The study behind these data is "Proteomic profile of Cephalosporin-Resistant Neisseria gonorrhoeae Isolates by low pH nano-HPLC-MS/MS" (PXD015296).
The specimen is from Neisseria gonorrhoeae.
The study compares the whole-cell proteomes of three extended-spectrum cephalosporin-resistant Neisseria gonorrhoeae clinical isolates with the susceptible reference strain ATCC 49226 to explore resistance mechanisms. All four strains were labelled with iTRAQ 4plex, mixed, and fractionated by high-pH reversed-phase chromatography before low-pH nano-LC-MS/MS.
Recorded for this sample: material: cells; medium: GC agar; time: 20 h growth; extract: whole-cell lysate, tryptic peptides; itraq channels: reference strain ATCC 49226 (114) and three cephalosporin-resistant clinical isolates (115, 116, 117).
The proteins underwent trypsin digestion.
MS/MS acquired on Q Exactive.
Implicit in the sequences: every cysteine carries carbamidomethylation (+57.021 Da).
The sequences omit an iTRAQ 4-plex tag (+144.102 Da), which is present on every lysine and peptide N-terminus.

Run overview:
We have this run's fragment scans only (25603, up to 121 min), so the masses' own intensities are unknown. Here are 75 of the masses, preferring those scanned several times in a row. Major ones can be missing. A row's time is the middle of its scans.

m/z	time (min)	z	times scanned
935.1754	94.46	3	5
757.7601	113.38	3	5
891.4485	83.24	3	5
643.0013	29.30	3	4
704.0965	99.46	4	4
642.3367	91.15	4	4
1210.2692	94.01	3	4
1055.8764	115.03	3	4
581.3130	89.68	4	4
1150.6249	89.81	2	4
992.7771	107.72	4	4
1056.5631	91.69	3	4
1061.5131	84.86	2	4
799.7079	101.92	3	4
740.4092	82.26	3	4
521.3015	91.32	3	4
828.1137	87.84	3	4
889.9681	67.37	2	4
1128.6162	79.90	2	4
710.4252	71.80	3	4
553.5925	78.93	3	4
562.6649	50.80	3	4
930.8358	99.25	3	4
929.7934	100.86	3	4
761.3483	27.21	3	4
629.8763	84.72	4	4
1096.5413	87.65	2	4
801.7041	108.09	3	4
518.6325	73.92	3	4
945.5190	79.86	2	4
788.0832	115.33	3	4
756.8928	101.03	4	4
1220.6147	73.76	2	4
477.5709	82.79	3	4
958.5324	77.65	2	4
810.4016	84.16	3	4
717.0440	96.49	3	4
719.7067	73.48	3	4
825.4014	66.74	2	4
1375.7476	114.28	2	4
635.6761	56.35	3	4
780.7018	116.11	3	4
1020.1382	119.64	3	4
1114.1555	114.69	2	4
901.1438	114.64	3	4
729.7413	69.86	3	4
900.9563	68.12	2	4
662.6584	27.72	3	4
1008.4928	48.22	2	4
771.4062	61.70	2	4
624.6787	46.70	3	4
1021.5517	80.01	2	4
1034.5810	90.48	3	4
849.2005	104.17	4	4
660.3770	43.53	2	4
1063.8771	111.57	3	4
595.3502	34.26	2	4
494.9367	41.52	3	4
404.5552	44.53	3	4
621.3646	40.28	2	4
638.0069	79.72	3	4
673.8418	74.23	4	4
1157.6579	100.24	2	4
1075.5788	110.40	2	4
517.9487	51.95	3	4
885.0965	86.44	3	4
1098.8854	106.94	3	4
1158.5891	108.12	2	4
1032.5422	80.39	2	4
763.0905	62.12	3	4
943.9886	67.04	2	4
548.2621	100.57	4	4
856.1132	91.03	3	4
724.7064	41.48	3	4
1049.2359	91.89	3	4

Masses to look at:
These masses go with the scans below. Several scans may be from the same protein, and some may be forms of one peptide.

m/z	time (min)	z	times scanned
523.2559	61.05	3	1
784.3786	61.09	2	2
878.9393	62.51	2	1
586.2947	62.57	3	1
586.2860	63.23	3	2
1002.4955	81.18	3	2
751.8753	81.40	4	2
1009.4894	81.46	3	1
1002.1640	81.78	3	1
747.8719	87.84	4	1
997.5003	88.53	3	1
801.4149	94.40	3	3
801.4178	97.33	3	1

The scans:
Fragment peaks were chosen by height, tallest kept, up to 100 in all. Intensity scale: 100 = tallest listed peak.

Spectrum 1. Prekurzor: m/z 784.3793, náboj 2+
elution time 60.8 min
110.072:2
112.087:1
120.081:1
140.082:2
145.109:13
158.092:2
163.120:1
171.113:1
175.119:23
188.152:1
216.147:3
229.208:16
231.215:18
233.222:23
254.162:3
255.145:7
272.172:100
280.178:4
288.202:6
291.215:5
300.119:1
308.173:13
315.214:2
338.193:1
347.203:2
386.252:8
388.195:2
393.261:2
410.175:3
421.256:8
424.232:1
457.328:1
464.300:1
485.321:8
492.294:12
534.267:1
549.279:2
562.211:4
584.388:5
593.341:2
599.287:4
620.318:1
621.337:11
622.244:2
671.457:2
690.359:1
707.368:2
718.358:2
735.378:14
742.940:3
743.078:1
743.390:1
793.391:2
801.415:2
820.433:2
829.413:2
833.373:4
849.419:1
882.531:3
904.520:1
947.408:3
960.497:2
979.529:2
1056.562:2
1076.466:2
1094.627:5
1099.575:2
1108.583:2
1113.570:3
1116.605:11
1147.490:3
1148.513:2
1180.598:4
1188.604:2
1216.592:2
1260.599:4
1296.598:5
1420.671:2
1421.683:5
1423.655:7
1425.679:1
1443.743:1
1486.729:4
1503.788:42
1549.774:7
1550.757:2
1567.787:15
What it could be:
1. YLAENPSDFDPR | 0.99
From: Fructose-1,6-bisphosphate aldolase (fda, A0A1D3HPF5)
Annotation: [(175.119, "y1"), (272.172, "y2"), (534.267, "y4"), (833.373, "y7"), (1076.466, "y9"), (308.173, "b1"), (421.256, "b2"), (492.294, "b3"), (621.337, "b4"), (735.378, "b5"), (1296.598, "b10"), (158.092, "y1-NH3"), (254.162, "y2-H2O"), (255.145, "y2-NH3"), (718.358, "b5-NH3"), (280.178, "a1"), (393.261, "a2"), (464.300, "a3"), (593.341, "a4"), (300.119, "internal PSD"), (562.211, "internal PSDFD"), (112.087, "R-NH3 immonium"), (120.081, "F immonium"), (145.109, "whole tag")]

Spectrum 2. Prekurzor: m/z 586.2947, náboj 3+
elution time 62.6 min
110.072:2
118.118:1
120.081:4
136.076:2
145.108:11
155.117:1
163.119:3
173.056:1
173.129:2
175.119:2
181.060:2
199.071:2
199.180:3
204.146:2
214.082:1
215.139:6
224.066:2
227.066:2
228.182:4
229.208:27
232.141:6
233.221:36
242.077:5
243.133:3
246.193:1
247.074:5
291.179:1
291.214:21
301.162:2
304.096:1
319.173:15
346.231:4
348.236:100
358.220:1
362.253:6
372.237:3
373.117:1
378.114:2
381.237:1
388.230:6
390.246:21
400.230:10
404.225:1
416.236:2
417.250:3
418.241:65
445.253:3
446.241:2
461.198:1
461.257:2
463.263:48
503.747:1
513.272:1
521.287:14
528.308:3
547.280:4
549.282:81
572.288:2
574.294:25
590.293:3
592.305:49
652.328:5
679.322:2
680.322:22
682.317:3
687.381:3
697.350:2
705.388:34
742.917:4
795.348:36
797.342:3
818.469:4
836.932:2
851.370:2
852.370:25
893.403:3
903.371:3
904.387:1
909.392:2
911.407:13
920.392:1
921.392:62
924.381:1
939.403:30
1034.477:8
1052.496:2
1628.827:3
What it could be:
1. SSVMMDGSLLEDGK | 0.99
From: Fructose-1,6-bisphosphate aldolase (fda, A0A1D3HPF5)
Annotation: [(291.214, "y1"), (348.236, "y2"), (463.263, "y3"), (592.305, "y4"), (705.388, "y5"), (818.469, "y6"), (232.141, "b1"), (319.173, "b2"), (418.241, "b3"), (549.282, "b4"), (680.322, "b5"), (795.348, "b6"), (852.370, "b7"), (939.403, "b8"), (445.253, "y3-H2O"), (574.294, "y4-H2O"), (687.381, "y5-H2O"), (301.162, "b2-H2O"), (400.230, "b3-H2O"), (921.392, "b8-H2O"), (1034.477, "b9-H2O"), (204.146, "a1"), (291.179, "a2"), (390.246, "a3"), (521.287, "a4"), (652.328, "a5"), (911.407, "a8"), (173.056, "internal DG"), (215.139, "internal LE-CO"), (243.133, "internal LE"), (247.074, "internal MD"), (304.096, "internal MDG"), (378.114, "internal MMD"), (145.108, "whole tag")]

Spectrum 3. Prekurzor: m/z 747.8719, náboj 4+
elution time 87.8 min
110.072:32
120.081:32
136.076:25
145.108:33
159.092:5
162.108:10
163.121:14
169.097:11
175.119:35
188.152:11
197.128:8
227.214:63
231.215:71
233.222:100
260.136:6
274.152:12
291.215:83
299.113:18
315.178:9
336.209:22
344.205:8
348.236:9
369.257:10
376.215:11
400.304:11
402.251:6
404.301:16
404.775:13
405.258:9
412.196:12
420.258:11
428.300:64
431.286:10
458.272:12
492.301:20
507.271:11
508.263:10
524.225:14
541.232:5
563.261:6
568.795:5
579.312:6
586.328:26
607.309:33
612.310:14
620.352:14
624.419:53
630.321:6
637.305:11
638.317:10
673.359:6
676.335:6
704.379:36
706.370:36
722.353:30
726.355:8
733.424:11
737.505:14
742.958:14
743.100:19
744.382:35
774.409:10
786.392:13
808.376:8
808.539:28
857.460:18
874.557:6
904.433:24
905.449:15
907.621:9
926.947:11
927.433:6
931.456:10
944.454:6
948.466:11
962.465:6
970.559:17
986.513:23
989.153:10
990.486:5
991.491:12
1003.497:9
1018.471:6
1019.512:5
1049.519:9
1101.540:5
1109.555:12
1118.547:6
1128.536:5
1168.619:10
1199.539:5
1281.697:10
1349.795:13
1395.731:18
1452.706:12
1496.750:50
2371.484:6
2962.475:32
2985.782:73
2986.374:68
What it could be:
1. QLLDHAAENSYGLPAFNVNNLEQMR | 0.90
From: Fructose-1,6-bisphosphate aldolase (fda, A0A1D3HPF5)
Annotation: [(175.119, "y1"), (563.261, "y4"), (904.433, "y7"), (1003.497, "y8"), (926.947, "y16 2+"), (376.215, "b5 2+"), (568.795, "b9 2+"), (612.310, "b10 2+"), (722.353, "b12 2+"), (110.072, "H immonium"), (120.081, "F immonium"), (136.076, "Y immonium"), (145.108, "whole tag")]

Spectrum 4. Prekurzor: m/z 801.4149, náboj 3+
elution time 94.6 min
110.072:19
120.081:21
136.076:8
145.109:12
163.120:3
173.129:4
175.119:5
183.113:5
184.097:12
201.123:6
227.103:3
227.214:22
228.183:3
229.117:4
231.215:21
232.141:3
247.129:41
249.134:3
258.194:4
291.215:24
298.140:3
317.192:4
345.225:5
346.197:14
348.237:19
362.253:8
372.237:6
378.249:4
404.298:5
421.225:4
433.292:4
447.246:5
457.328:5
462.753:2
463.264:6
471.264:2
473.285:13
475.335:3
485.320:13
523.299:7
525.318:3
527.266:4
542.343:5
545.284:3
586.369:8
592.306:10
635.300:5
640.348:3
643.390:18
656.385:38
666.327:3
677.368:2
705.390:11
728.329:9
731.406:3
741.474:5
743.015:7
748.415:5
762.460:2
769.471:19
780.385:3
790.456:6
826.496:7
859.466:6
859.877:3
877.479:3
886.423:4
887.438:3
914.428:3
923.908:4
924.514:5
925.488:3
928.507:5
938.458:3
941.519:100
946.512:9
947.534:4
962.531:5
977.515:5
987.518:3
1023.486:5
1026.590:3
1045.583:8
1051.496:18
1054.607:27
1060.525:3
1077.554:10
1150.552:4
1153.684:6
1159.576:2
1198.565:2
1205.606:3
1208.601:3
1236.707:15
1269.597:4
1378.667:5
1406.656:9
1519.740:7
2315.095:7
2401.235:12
Relative to scan 2, this peptide measures about 645.36 Da heavier. Recurring here: scan 2's b1, y1, y2, y3, y4 and y5.
What it could be:
1. SIQLGFSSVMMDGSLLEDGK | 0.99
From: Fructose-1,6-bisphosphate aldolase (fda, A0A1D3HPF5)
Annotation: [(291.215, "y1"), (348.237, "y2"), (463.264, "y3"), (592.306, "y4"), (705.390, "y5"), (962.531, "y8"), (1077.554, "y9"), (1208.601, "y10"), (232.141, "b1"), (345.225, "b2"), (473.285, "b3"), (586.369, "b4"), (643.390, "b5"), (790.456, "b6"), (1060.525, "y9-NH3"), (946.512, "b8-H2O"), (1045.583, "b9-H2O"), (762.460, "a6"), (120.081, "F immonium"), (145.109, "whole tag")]

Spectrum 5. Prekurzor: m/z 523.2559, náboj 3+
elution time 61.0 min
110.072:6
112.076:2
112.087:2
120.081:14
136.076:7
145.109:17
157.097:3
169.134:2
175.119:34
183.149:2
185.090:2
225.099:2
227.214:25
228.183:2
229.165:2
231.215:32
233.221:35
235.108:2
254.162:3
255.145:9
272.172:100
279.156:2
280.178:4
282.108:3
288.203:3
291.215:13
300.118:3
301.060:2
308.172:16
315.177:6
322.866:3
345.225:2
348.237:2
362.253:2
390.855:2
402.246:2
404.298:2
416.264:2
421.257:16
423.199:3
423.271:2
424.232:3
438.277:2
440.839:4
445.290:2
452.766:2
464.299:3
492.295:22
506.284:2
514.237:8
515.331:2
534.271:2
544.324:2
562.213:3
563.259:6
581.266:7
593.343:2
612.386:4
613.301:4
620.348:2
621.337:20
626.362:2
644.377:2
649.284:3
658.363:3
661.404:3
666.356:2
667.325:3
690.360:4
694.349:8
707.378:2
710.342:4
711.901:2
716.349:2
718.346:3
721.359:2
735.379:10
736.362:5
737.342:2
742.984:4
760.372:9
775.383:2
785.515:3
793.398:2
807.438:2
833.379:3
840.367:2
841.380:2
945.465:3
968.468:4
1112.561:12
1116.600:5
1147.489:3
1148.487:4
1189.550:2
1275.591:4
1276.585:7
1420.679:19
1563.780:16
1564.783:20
The same neutral mass as scan 1, at another charge and at about the same time. The peaks in common include that scan's b2, b3, b4, b5, y1, y2, y4 and y7.
What it could be:
1. YLAENPSDFDPR | 0.99
From: Fructose-1,6-bisphosphate aldolase (fda, A0A1D3HPF5)
Annotation: [(175.119, "y1"), (272.172, "y2"), (534.271, "y4"), (833.379, "y7"), (308.172, "b1"), (421.257, "b2"), (492.295, "b3"), (621.337, "b4"), (735.379, "b5"), (254.162, "y2-H2O"), (255.145, "y2-NH3"), (718.346, "b5-NH3"), (280.178, "a1"), (464.299, "a3"), (593.343, "a4"), (282.108, "internal PSD-H2O"), (300.118, "internal PSD"), (562.213, "internal PSDFD"), (112.087, "R-NH3 immonium"), (120.081, "F immonium"), (136.076, "Y immonium"), (145.109, "whole tag")]

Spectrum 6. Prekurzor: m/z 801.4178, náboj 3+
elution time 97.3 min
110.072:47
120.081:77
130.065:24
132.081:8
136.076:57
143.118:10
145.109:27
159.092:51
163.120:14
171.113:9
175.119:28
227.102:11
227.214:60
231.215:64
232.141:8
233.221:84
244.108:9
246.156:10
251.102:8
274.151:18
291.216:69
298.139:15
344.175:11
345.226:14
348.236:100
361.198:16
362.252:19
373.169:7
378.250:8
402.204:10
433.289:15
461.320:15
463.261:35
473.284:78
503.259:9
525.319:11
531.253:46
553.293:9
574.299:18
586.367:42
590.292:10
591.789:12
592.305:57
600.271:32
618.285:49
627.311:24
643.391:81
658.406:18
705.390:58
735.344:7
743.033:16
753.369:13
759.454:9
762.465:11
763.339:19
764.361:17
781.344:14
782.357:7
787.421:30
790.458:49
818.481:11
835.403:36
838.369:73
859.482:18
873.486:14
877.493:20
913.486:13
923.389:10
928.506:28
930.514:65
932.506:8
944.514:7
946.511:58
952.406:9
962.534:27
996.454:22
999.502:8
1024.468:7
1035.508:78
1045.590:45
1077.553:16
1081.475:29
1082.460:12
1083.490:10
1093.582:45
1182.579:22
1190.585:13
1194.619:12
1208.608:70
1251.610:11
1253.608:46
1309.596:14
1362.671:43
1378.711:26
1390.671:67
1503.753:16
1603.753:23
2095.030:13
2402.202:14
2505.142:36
The same precursor as scan 4, but 3 min later. Shared peaks include scan 4's y1, y2, y3, y4, y5, y8, y9 and y10.
What it could be:
1. SIQLGFSSVMMDGSLLEDGK | 0.90
From: Fructose-1,6-bisphosphate aldolase (fda, A0A1D3HPF5)
Annotation: [(291.216, "y1"), (348.236, "y2"), (463.261, "y3"), (592.305, "y4"), (705.390, "y5"), (818.481, "y6"), (962.534, "y8"), (1077.553, "y9"), (1208.608, "y10"), (232.141, "b1"), (345.226, "b2"), (473.284, "b3"), (586.367, "b4"), (643.391, "b5"), (790.458, "b6"), (877.493, "b7"), (1194.619, "b10"), (574.299, "y4-H2O"), (944.514, "y8-H2O"), (1190.585, "y10-H2O"), (859.482, "b7-H2O"), (946.511, "b8-H2O"), (1045.590, "b9-H2O"), (762.465, "a6"), (373.169, "internal DGSL"), (120.081, "F immonium"), (145.109, "whole tag")]
Likely co-fragmented peptide: EAGESYGWGLDYGNTALLWR [z=3] - y1 175.119, y2 361.198, b4 531.253, b5 618.285, y5 658.406, y6 759.454, b6 781.344, b7 838.369, y8 930.514, b9 1081.475, y9 1093.582, y12 1378.711

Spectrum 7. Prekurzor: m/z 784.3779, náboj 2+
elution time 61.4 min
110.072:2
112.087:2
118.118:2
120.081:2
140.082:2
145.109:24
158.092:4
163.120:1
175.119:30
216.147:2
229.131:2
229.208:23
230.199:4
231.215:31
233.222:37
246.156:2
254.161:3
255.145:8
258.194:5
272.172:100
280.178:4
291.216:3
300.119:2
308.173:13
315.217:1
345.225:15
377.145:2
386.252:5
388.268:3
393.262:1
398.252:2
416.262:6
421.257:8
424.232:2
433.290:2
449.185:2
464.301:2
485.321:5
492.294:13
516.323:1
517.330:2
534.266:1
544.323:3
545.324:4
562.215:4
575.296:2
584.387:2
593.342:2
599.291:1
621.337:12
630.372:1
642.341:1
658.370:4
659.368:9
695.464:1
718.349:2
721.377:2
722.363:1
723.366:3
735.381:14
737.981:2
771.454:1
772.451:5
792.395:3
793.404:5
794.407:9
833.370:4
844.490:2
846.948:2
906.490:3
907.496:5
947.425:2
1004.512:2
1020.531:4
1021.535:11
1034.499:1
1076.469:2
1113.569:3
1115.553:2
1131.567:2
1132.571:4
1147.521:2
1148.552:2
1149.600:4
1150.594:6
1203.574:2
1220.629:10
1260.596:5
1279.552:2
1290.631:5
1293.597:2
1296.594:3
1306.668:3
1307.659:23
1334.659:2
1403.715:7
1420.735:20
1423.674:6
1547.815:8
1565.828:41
Same precursor as scan 1. Shared peaks include scan 1's b4, b5, b10, y1, y2, y4, y7 and y9.
What it could be:
1. YLAENPSDFDPR | 0.99
From: Fructose-1,6-bisphosphate aldolase (fda, A0A1D3HPF5)
Annotation: [(175.119, "y1"), (272.172, "y2"), (534.266, "y4"), (833.370, "y7"), (947.425, "y8"), (1076.469, "y9"), (1260.596, "y11"), (308.173, "b1"), (421.257, "b2"), (492.294, "b3"), (621.337, "b4"), (735.381, "b5"), (1034.499, "b8"), (1296.594, "b10"), (158.092, "y1-NH3"), (254.161, "y2-H2O"), (255.145, "y2-NH3"), (718.349, "b5-NH3"), (1279.552, "b10-NH3"), (280.178, "a1"), (393.262, "a2"), (464.301, "a3"), (593.342, "a4"), (300.119, "internal PSD"), (562.215, "internal PSDFD"), (112.087, "R-NH3 immonium"), (120.081, "F immonium"), (145.109, "whole tag")]

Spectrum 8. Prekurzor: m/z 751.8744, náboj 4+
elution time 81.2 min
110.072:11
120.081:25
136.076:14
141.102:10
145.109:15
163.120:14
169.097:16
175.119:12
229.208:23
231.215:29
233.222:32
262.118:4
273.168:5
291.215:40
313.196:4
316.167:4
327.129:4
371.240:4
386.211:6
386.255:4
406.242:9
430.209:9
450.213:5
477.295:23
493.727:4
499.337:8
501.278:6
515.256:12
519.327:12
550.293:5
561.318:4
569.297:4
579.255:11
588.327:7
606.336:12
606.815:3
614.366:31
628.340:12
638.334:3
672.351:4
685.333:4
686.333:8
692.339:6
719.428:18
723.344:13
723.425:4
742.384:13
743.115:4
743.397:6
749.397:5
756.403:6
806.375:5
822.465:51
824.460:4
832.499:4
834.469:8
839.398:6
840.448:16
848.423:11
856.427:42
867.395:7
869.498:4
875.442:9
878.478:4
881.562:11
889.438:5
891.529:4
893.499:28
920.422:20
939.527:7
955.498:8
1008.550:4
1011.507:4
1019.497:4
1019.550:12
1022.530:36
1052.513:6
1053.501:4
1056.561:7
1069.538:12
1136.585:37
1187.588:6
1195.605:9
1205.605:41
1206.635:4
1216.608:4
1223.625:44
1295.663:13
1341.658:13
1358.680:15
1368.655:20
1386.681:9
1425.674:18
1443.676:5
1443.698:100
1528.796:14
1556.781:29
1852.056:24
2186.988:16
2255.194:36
Compared with scan 3, the neutral mass is about 16.01 Da heavier. Recurring here: that scan's y1. Shifted by that mass: that scan's y7 to 920.422, y8 to 1019.497.
What it could be:
1. QLLDHAAENSYGLPAFNVNNLEQM(+15.99)R | 0.99
From: Fructose-1,6-bisphosphate aldolase (fda, A0A1D3HPF5)
Annotation: [(175.119, "y1"), (450.213, "y3"), (579.255, "y4"), (692.339, "y5"), (806.375, "y6"), (920.422, "y7"), (1019.497, "y8"), (273.168, "b1"), (386.255, "b2"), (499.337, "b3"), (614.366, "b4"), (822.465, "b6"), (893.499, "b7"), (1022.530, "b8"), (1136.585, "b9"), (1223.625, "b10"), (1386.681, "b11"), (1443.698, "b12"), (1556.781, "b13"), (515.256, "y4-CH4SO"), (628.340, "y5-CH4SO"), (742.384, "y6-CH4SO"), (856.427, "y7-CH4SO"), (955.498, "y8-CH4SO"), (1069.538, "y9-CH4SO"), (1216.608, "y10-CH4SO"), (1205.605, "b10-H2O"), (1368.655, "b11-H2O"), (685.333, "b11-NH3 2+"), (1425.674, "b12-H2O"), (1358.680, "a11"), (1528.796, "a13"), (141.102, "internal PA-CO"), (169.097, "internal PA"), (262.118, "internal FN"), (316.167, "internal PAF"), (430.209, "internal PAFN"), (110.072, "H immonium"), (120.081, "F immonium"), (136.076, "Y immonium"), (145.109, "whole tag")]

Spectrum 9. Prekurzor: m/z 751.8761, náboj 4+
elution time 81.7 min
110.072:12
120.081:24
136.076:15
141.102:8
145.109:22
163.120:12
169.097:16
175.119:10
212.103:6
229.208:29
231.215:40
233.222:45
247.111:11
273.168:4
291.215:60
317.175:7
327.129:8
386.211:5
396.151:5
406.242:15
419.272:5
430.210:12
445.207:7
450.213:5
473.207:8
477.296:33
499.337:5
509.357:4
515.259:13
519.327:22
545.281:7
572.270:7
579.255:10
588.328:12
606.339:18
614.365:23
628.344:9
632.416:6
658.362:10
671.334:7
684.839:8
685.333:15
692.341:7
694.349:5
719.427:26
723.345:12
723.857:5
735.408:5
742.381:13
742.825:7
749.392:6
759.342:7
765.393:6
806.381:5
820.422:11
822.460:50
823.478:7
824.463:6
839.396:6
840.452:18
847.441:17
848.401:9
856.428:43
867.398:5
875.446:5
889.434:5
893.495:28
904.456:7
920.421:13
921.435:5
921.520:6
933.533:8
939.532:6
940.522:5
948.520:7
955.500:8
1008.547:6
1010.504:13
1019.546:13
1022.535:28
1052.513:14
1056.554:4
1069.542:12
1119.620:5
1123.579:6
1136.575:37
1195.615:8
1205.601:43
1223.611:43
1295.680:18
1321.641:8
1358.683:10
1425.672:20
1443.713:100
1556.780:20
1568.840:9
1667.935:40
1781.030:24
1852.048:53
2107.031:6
The same precursor as scan 8. Shared peaks include that scan's b12, b13, y1, y3, y4, y5, y6 and y7.
What it could be:
1. QLLDHAAENSYGLPAFNVNNLEQM(+15.99)R | 0.99
From: Fructose-1,6-bisphosphate aldolase (fda, A0A1D3HPF5)
Annotation: [(175.119, "y1"), (450.213, "y3"), (579.255, "y4"), (692.341, "y5"), (806.381, "y6"), (920.421, "y7"), (273.168, "b1"), (499.337, "b3"), (614.365, "b4"), (822.460, "b6"), (893.495, "b7"), (1022.535, "b8"), (1136.575, "b9"), (1223.611, "b10"), (1443.713, "b12"), (1556.780, "b13"), (515.259, "y4-CH4SO"), (628.344, "y5-CH4SO"), (742.381, "y6-CH4SO"), (856.428, "y7-CH4SO"), (955.500, "y8-CH4SO"), (1069.542, "y9-CH4SO"), (1205.601, "b10-H2O"), (684.839, "b11-H2O 2+"), (685.333, "b11-NH3 2+"), (1425.672, "b12-H2O"), (1195.615, "a10"), (430.210, "internal PAFN"), (110.072, "H immonium"), (120.081, "F immonium"), (136.076, "Y immonium"), (145.109, "whole tag")]

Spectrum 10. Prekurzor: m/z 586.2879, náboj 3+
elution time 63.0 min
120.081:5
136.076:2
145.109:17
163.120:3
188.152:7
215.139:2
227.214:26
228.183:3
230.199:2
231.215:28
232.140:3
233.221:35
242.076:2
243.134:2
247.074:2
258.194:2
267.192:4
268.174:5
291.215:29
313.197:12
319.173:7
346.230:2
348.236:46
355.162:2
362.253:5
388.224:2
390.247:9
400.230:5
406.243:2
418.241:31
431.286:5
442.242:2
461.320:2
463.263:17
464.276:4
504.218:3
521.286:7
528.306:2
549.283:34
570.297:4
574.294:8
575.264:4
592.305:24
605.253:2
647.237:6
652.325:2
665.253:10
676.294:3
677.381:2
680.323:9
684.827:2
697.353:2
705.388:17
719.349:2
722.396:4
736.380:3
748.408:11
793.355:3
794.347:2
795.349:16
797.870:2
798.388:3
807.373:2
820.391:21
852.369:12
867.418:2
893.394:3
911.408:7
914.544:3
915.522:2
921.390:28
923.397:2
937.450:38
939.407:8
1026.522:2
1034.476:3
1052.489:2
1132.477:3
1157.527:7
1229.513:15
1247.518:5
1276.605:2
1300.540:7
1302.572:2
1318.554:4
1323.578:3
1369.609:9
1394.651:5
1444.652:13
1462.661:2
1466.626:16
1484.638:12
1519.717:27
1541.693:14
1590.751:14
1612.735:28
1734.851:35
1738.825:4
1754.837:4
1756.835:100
Same precursor as scan 2 and at about the same time. Recurring here: scan 2's b6, b7, b8, y1, y2, y3, y4 and y5.
What it could be:
1. SSVMMDGSLLEDGK | 0.90
From: Fructose-1,6-bisphosphate aldolase (fda, A0A1D3HPF5)
Annotation: [(291.215, "y1"), (348.236, "y2"), (463.263, "y3"), (592.305, "y4"), (705.388, "y5"), (232.140, "b1"), (319.173, "b2"), (418.241, "b3"), (549.283, "b4"), (680.323, "b5"), (795.349, "b6"), (852.369, "b7"), (939.407, "b8"), (1052.489, "b9"), (574.294, "y4-H2O"), (400.230, "b3-H2O"), (921.390, "b8-H2O"), (1034.476, "b9-H2O"), (1276.605, "b11-H2O"), (390.247, "a3"), (521.286, "a4"), (652.325, "a5"), (911.408, "a8"), (145.109, "whole tag")]

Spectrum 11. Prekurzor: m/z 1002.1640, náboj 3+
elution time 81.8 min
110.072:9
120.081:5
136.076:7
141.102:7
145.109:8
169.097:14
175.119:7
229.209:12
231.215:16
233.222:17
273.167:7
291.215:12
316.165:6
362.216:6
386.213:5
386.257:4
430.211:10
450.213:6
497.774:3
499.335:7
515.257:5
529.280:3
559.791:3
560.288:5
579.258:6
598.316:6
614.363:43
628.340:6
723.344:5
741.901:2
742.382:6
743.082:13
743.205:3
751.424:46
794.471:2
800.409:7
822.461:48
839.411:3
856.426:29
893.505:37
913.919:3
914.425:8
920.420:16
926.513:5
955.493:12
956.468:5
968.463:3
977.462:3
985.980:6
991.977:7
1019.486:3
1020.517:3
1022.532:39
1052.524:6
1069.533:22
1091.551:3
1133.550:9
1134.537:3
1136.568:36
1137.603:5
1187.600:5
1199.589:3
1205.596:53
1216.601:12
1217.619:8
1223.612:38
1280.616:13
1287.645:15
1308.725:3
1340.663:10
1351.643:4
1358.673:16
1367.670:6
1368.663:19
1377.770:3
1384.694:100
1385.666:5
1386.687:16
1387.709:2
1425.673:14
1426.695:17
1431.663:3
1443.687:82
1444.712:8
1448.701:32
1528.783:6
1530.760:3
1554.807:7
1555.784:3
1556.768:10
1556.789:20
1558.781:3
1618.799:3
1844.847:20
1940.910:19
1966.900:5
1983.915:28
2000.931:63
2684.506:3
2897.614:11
The same neutral mass as scan 8, in a different charge state. The peaks in common include that scan's b11, b12, b13, y1, y3, y4, y7 and y8.
What it could be:
1. QLLDHAAENSYGLPAFNVNNLEQM(+15.99)R | 0.99
From: Fructose-1,6-bisphosphate aldolase (fda, A0A1D3HPF5)
Annotation: [(175.119, "y1"), (450.213, "y3"), (579.258, "y4"), (920.420, "y7"), (1019.486, "y8"), (1133.550, "y9"), (1280.616, "y10"), (1351.643, "y11"), (1448.701, "y12"), (1618.799, "y14"), (991.977, "y17 2+"), (273.167, "b1"), (386.257, "b2"), (499.335, "b3"), (614.363, "b4"), (751.424, "b5"), (822.461, "b6"), (893.505, "b7"), (1022.532, "b8"), (1136.568, "b9"), (1223.612, "b10"), (1386.687, "b11"), (1443.687, "b12"), (1556.789, "b13"), (386.213, "y3-CH4SO"), (515.257, "y4-CH4SO"), (628.340, "y5-CH4SO"), (742.382, "y6-CH4SO"), (856.426, "y7-CH4SO"), (955.493, "y8-CH4SO"), (1069.533, "y9-CH4SO"), (1216.601, "y10-CH4SO"), (1287.645, "y11-CH4SO"), (1384.694, "y12-CH4SO"), (1431.663, "y12-NH3"), (1554.807, "y14-CH4SO"), (559.791, "b9-H2O 2+"), (560.288, "b9-NH3 2+"), (1205.596, "b10-H2O"), (1368.663, "b11-H2O"), (1425.673, "b12-H2O"), (1426.695, "b12-NH3"), (1091.551, "b19-NH3 2+"), (1528.783, "a13"), (141.102, "internal PA-CO"), (169.097, "internal PA"), (316.165, "internal PAF"), (430.211, "internal PAFN"), (529.280, "internal PAFNV"), (110.072, "H immonium"), (120.081, "F immonium"), (136.076, "Y immonium"), (145.109, "whole tag")]

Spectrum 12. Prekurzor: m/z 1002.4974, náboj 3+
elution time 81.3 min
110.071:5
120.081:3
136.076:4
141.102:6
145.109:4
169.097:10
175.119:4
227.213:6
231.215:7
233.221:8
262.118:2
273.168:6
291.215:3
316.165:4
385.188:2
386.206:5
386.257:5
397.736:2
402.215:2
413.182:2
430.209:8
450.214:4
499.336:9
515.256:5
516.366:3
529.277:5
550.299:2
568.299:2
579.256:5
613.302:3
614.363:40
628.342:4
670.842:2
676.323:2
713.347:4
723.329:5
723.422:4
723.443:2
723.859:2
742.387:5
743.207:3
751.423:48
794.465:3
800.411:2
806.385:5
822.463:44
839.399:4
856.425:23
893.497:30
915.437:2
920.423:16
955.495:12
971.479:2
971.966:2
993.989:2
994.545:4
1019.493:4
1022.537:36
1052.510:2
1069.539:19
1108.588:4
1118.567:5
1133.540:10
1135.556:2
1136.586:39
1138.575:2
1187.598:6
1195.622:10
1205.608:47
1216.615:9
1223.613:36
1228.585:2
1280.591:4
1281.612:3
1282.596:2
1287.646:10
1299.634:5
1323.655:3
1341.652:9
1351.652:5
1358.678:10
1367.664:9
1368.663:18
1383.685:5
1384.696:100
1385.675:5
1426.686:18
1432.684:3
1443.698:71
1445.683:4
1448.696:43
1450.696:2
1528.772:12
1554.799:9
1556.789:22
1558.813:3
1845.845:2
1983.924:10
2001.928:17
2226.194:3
What it could be:
1. QLLDHAAENSYGLPAFNVNNLEQM(+15.99)R picked at isotope +1 | 0.99
From: Fructose-1,6-bisphosphate aldolase (fda, A0A1D3HPF5)
Annotation: [(175.119, "y1"), (450.214, "y3"), (579.256, "y4"), (806.385, "y6"), (920.423, "y7"), (1019.493, "y8"), (1133.540, "y9"), (1280.591, "y10"), (1351.652, "y11"), (676.323, "y11 2+"), (1448.696, "y12"), (273.168, "b1"), (386.257, "b2"), (499.336, "b3"), (614.363, "b4"), (751.423, "b5"), (822.463, "b6"), (893.497, "b7"), (1022.537, "b8"), (1136.586, "b9"), (1223.613, "b10"), (1443.698, "b12"), (1556.789, "b13"), (515.256, "y4-CH4SO"), (628.342, "y5-CH4SO"), (742.387, "y6-CH4SO"), (856.425, "y7-CH4SO"), (955.495, "y8-CH4SO"), (1069.539, "y9-CH4SO"), (1216.615, "y10-CH4SO"), (1287.646, "y11-CH4SO"), (1384.696, "y12-CH4SO"), (1554.799, "y14-CH4SO"), (1118.567, "b9-H2O"), (1205.608, "b10-H2O"), (1368.663, "b11-H2O"), (1426.686, "b12-NH3"), (713.347, "b12-H2O 2+"), (794.465, "a6"), (994.545, "a8"), (1108.588, "a9"), (1195.622, "a10"), (141.102, "internal PA-CO"), (169.097, "internal PA"), (262.118, "internal FN"), (316.165, "internal PAF"), (430.209, "internal PAFN"), (529.277, "internal PAFNV"), (110.071, "H immonium"), (120.081, "F immonium"), (136.076, "Y immonium"), (145.109, "whole tag")]

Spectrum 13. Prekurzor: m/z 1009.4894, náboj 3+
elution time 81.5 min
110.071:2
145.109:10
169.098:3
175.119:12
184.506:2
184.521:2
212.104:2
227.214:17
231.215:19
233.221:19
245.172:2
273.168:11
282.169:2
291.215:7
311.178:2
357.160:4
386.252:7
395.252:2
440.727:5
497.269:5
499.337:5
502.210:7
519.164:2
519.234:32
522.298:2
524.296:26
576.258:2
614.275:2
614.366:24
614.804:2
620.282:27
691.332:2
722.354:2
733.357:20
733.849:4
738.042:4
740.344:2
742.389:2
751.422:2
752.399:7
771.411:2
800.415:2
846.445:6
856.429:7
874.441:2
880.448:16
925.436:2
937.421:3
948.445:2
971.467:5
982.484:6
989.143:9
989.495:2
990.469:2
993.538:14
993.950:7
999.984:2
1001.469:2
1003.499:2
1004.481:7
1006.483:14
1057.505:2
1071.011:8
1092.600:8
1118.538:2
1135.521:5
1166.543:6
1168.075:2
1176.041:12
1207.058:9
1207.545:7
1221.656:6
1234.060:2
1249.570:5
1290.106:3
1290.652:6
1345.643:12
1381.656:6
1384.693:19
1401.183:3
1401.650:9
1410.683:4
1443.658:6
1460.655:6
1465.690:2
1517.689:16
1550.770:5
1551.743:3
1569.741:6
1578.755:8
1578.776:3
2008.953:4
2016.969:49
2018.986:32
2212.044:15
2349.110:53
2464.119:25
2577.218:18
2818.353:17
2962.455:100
What it could be:
1. QLLDHAAENSYGLPAFNVNNLEQM(+15.99)R and a sodium ion in place of a proton (+21.982 Da), position not fixed by the fragments | 0.40
From: Fructose-1,6-bisphosphate aldolase (fda, A0A1D3HPF5), if the peptide is right
Annotation: [(175.119, "y1"), (1207.058, "y21 2+"), (273.168, "b1"), (386.252, "b2"), (499.337, "b3"), (614.366, "b4"), (751.422, "b5"), (1465.690, "b12"), (733.357, "b12 2+"), (1578.755, "b13"), (1004.481, "b17 2+"), (1168.075, "b20 2+"), (2577.218, "b22"), (742.389, "y6-CH4SO"), (856.429, "y7-CH4SO"), (1001.469, "y8-H2O"), (1384.693, "y12-CH4SO"), (2212.044, "y20-CH4SO"), (2349.110, "y21-CH4SO"), (2464.119, "y22-CH4SO"), (245.172, "a1"), (1550.770, "a13"), (1003.499, "precursor-H2O 3+"), (110.071, "H immonium"), (145.109, "whole tag")]

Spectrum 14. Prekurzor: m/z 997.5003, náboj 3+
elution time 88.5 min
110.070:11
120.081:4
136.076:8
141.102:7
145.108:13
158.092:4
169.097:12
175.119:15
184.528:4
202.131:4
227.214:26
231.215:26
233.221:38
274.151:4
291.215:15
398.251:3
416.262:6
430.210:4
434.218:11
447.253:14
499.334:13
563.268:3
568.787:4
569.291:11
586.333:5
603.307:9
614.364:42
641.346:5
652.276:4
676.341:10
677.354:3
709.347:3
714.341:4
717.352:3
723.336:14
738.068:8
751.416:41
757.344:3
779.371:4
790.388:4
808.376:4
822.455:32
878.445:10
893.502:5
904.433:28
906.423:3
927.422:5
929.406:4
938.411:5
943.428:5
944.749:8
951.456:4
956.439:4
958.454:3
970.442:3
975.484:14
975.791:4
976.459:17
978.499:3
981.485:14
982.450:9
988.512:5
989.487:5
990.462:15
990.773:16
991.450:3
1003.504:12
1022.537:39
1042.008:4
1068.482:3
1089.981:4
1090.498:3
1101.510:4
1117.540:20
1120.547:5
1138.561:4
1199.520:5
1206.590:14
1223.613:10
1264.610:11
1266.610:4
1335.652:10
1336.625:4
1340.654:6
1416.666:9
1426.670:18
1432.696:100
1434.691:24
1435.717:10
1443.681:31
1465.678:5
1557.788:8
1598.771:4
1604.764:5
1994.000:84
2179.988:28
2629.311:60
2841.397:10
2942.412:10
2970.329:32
What it could be:
1. QLLDHAAENSYGLPAFNVNNLEQMR picked at isotope +2 | 0.99
From: Fructose-1,6-bisphosphate aldolase (fda, A0A1D3HPF5)
Annotation: [(175.119, "y1"), (434.218, "y3"), (563.268, "y4"), (676.341, "y5"), (790.388, "y6"), (904.433, "y7"), (1003.504, "y8"), (1117.540, "y9"), (1264.610, "y10"), (1335.652, "y11"), (1432.696, "y12"), (499.334, "b3"), (614.364, "b4"), (751.416, "b5"), (822.455, "b6"), (893.502, "b7"), (447.253, "b7 2+"), (1022.537, "b8"), (568.787, "b9 2+"), (1223.613, "b10"), (1443.681, "b12"), (158.092, "y1-NH3"), (1206.590, "b10-NH3"), (603.307, "b10-H2O 2+"), (1426.670, "b12-NH3"), (141.102, "internal PA-CO"), (169.097, "internal PA"), (430.210, "internal PAFN"), (110.070, "H immonium"), (120.081, "F immonium"), (136.076, "Y immonium"), (145.108, "whole tag"), (569.291, "b9 2+ 13C")]

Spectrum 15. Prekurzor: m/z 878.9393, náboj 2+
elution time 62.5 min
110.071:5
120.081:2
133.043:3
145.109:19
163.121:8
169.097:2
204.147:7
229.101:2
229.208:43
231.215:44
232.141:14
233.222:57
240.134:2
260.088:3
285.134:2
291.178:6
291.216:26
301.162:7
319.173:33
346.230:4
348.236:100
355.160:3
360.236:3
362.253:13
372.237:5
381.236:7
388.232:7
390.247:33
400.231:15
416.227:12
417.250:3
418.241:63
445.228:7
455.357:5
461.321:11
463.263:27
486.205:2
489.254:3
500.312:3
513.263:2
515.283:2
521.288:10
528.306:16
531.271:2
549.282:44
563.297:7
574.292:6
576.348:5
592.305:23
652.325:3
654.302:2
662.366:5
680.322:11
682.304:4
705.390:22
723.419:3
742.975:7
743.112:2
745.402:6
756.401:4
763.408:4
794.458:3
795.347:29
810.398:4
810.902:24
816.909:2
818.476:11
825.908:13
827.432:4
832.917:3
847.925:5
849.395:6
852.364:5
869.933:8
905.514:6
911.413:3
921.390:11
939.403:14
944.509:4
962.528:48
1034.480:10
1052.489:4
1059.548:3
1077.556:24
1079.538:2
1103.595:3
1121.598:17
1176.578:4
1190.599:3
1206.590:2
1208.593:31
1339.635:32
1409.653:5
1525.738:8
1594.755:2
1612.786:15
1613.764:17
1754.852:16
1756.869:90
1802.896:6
The same neutral mass as scan 2, in a different charge state and at about the same time. Recurring here: scan 2's b7, b8, y1, y2, y3, y4, y5 and y6.
What it could be:
1. SSVMMDGSLLEDGK | 0.99
From: Fructose-1,6-bisphosphate aldolase (fda, A0A1D3HPF5)
Annotation: [(291.216, "y1"), (348.236, "y2"), (463.263, "y3"), (592.305, "y4"), (705.390, "y5"), (818.476, "y6"), (905.514, "y7"), (962.528, "y8"), (1077.556, "y9"), (1208.593, "y10"), (1339.635, "y11"), (1525.738, "y13"), (232.141, "b1"), (319.173, "b2"), (418.241, "b3"), (549.282, "b4"), (680.322, "b5"), (795.347, "b6"), (852.364, "b7"), (939.403, "b8"), (1052.489, "b9"), (1409.653, "b12"), (574.292, "y4-H2O"), (944.509, "y8-H2O"), (1059.548, "y9-H2O"), (301.162, "b2-H2O"), (400.231, "b3-H2O"), (531.271, "b4-H2O"), (921.390, "b8-H2O"), (1034.480, "b9-H2O"), (204.147, "a1"), (291.178, "a2"), (390.247, "a3"), (521.288, "a4"), (652.325, "a5"), (911.413, "a8"), (869.933, "precursor-H2O 2+"), (1756.869, "precursor"), (260.088, "internal DGS"), (145.109, "whole tag")]

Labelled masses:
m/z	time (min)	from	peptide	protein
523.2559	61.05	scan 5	YLAENPSDFDPR	fda
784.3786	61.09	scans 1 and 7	YLAENPSDFDPR	fda
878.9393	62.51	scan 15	SSVMMDGSLLEDGK	fda
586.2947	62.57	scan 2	SSVMMDGSLLEDGK	fda
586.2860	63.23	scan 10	SSVMMDGSLLEDGK	fda
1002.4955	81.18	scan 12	QLLDHAAENSYGLPAFNVNNLEQM(+15.99)R picked at isotope +1	fda
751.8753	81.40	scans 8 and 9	QLLDHAAENSYGLPAFNVNNLEQM(+15.99)R	fda
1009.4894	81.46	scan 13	QLLDHAAENSYGLPAFNVNNLEQM(+15.99)R, carrying a sodium ion in place of a proton (+21.982 Da) at an undetermined site (only a guess)	fda, if the peptide is right
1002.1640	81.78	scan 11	QLLDHAAENSYGLPAFNVNNLEQM(+15.99)R	fda
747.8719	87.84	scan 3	QLLDHAAENSYGLPAFNVNNLEQMR	fda
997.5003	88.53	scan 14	QLLDHAAENSYGLPAFNVNNLEQMR picked at isotope +2	fda
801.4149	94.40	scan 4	SIQLGFSSVMMDGSLLEDGK	fda
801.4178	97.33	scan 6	SIQLGFSSVMMDGSLLEDGK	fda

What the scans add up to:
- Scans 1, 2, 3, 4, 5, 6, 7, 8, 9, 10, 11, 12, 14 and 15: 4 peptides of Fructose-1,6-bisphosphate aldolase (fda, A0A1D3HPF5). These scans cover residues 8-32, 94-113 and 291-302 of its 354 residues. Scan 13 may belong here too.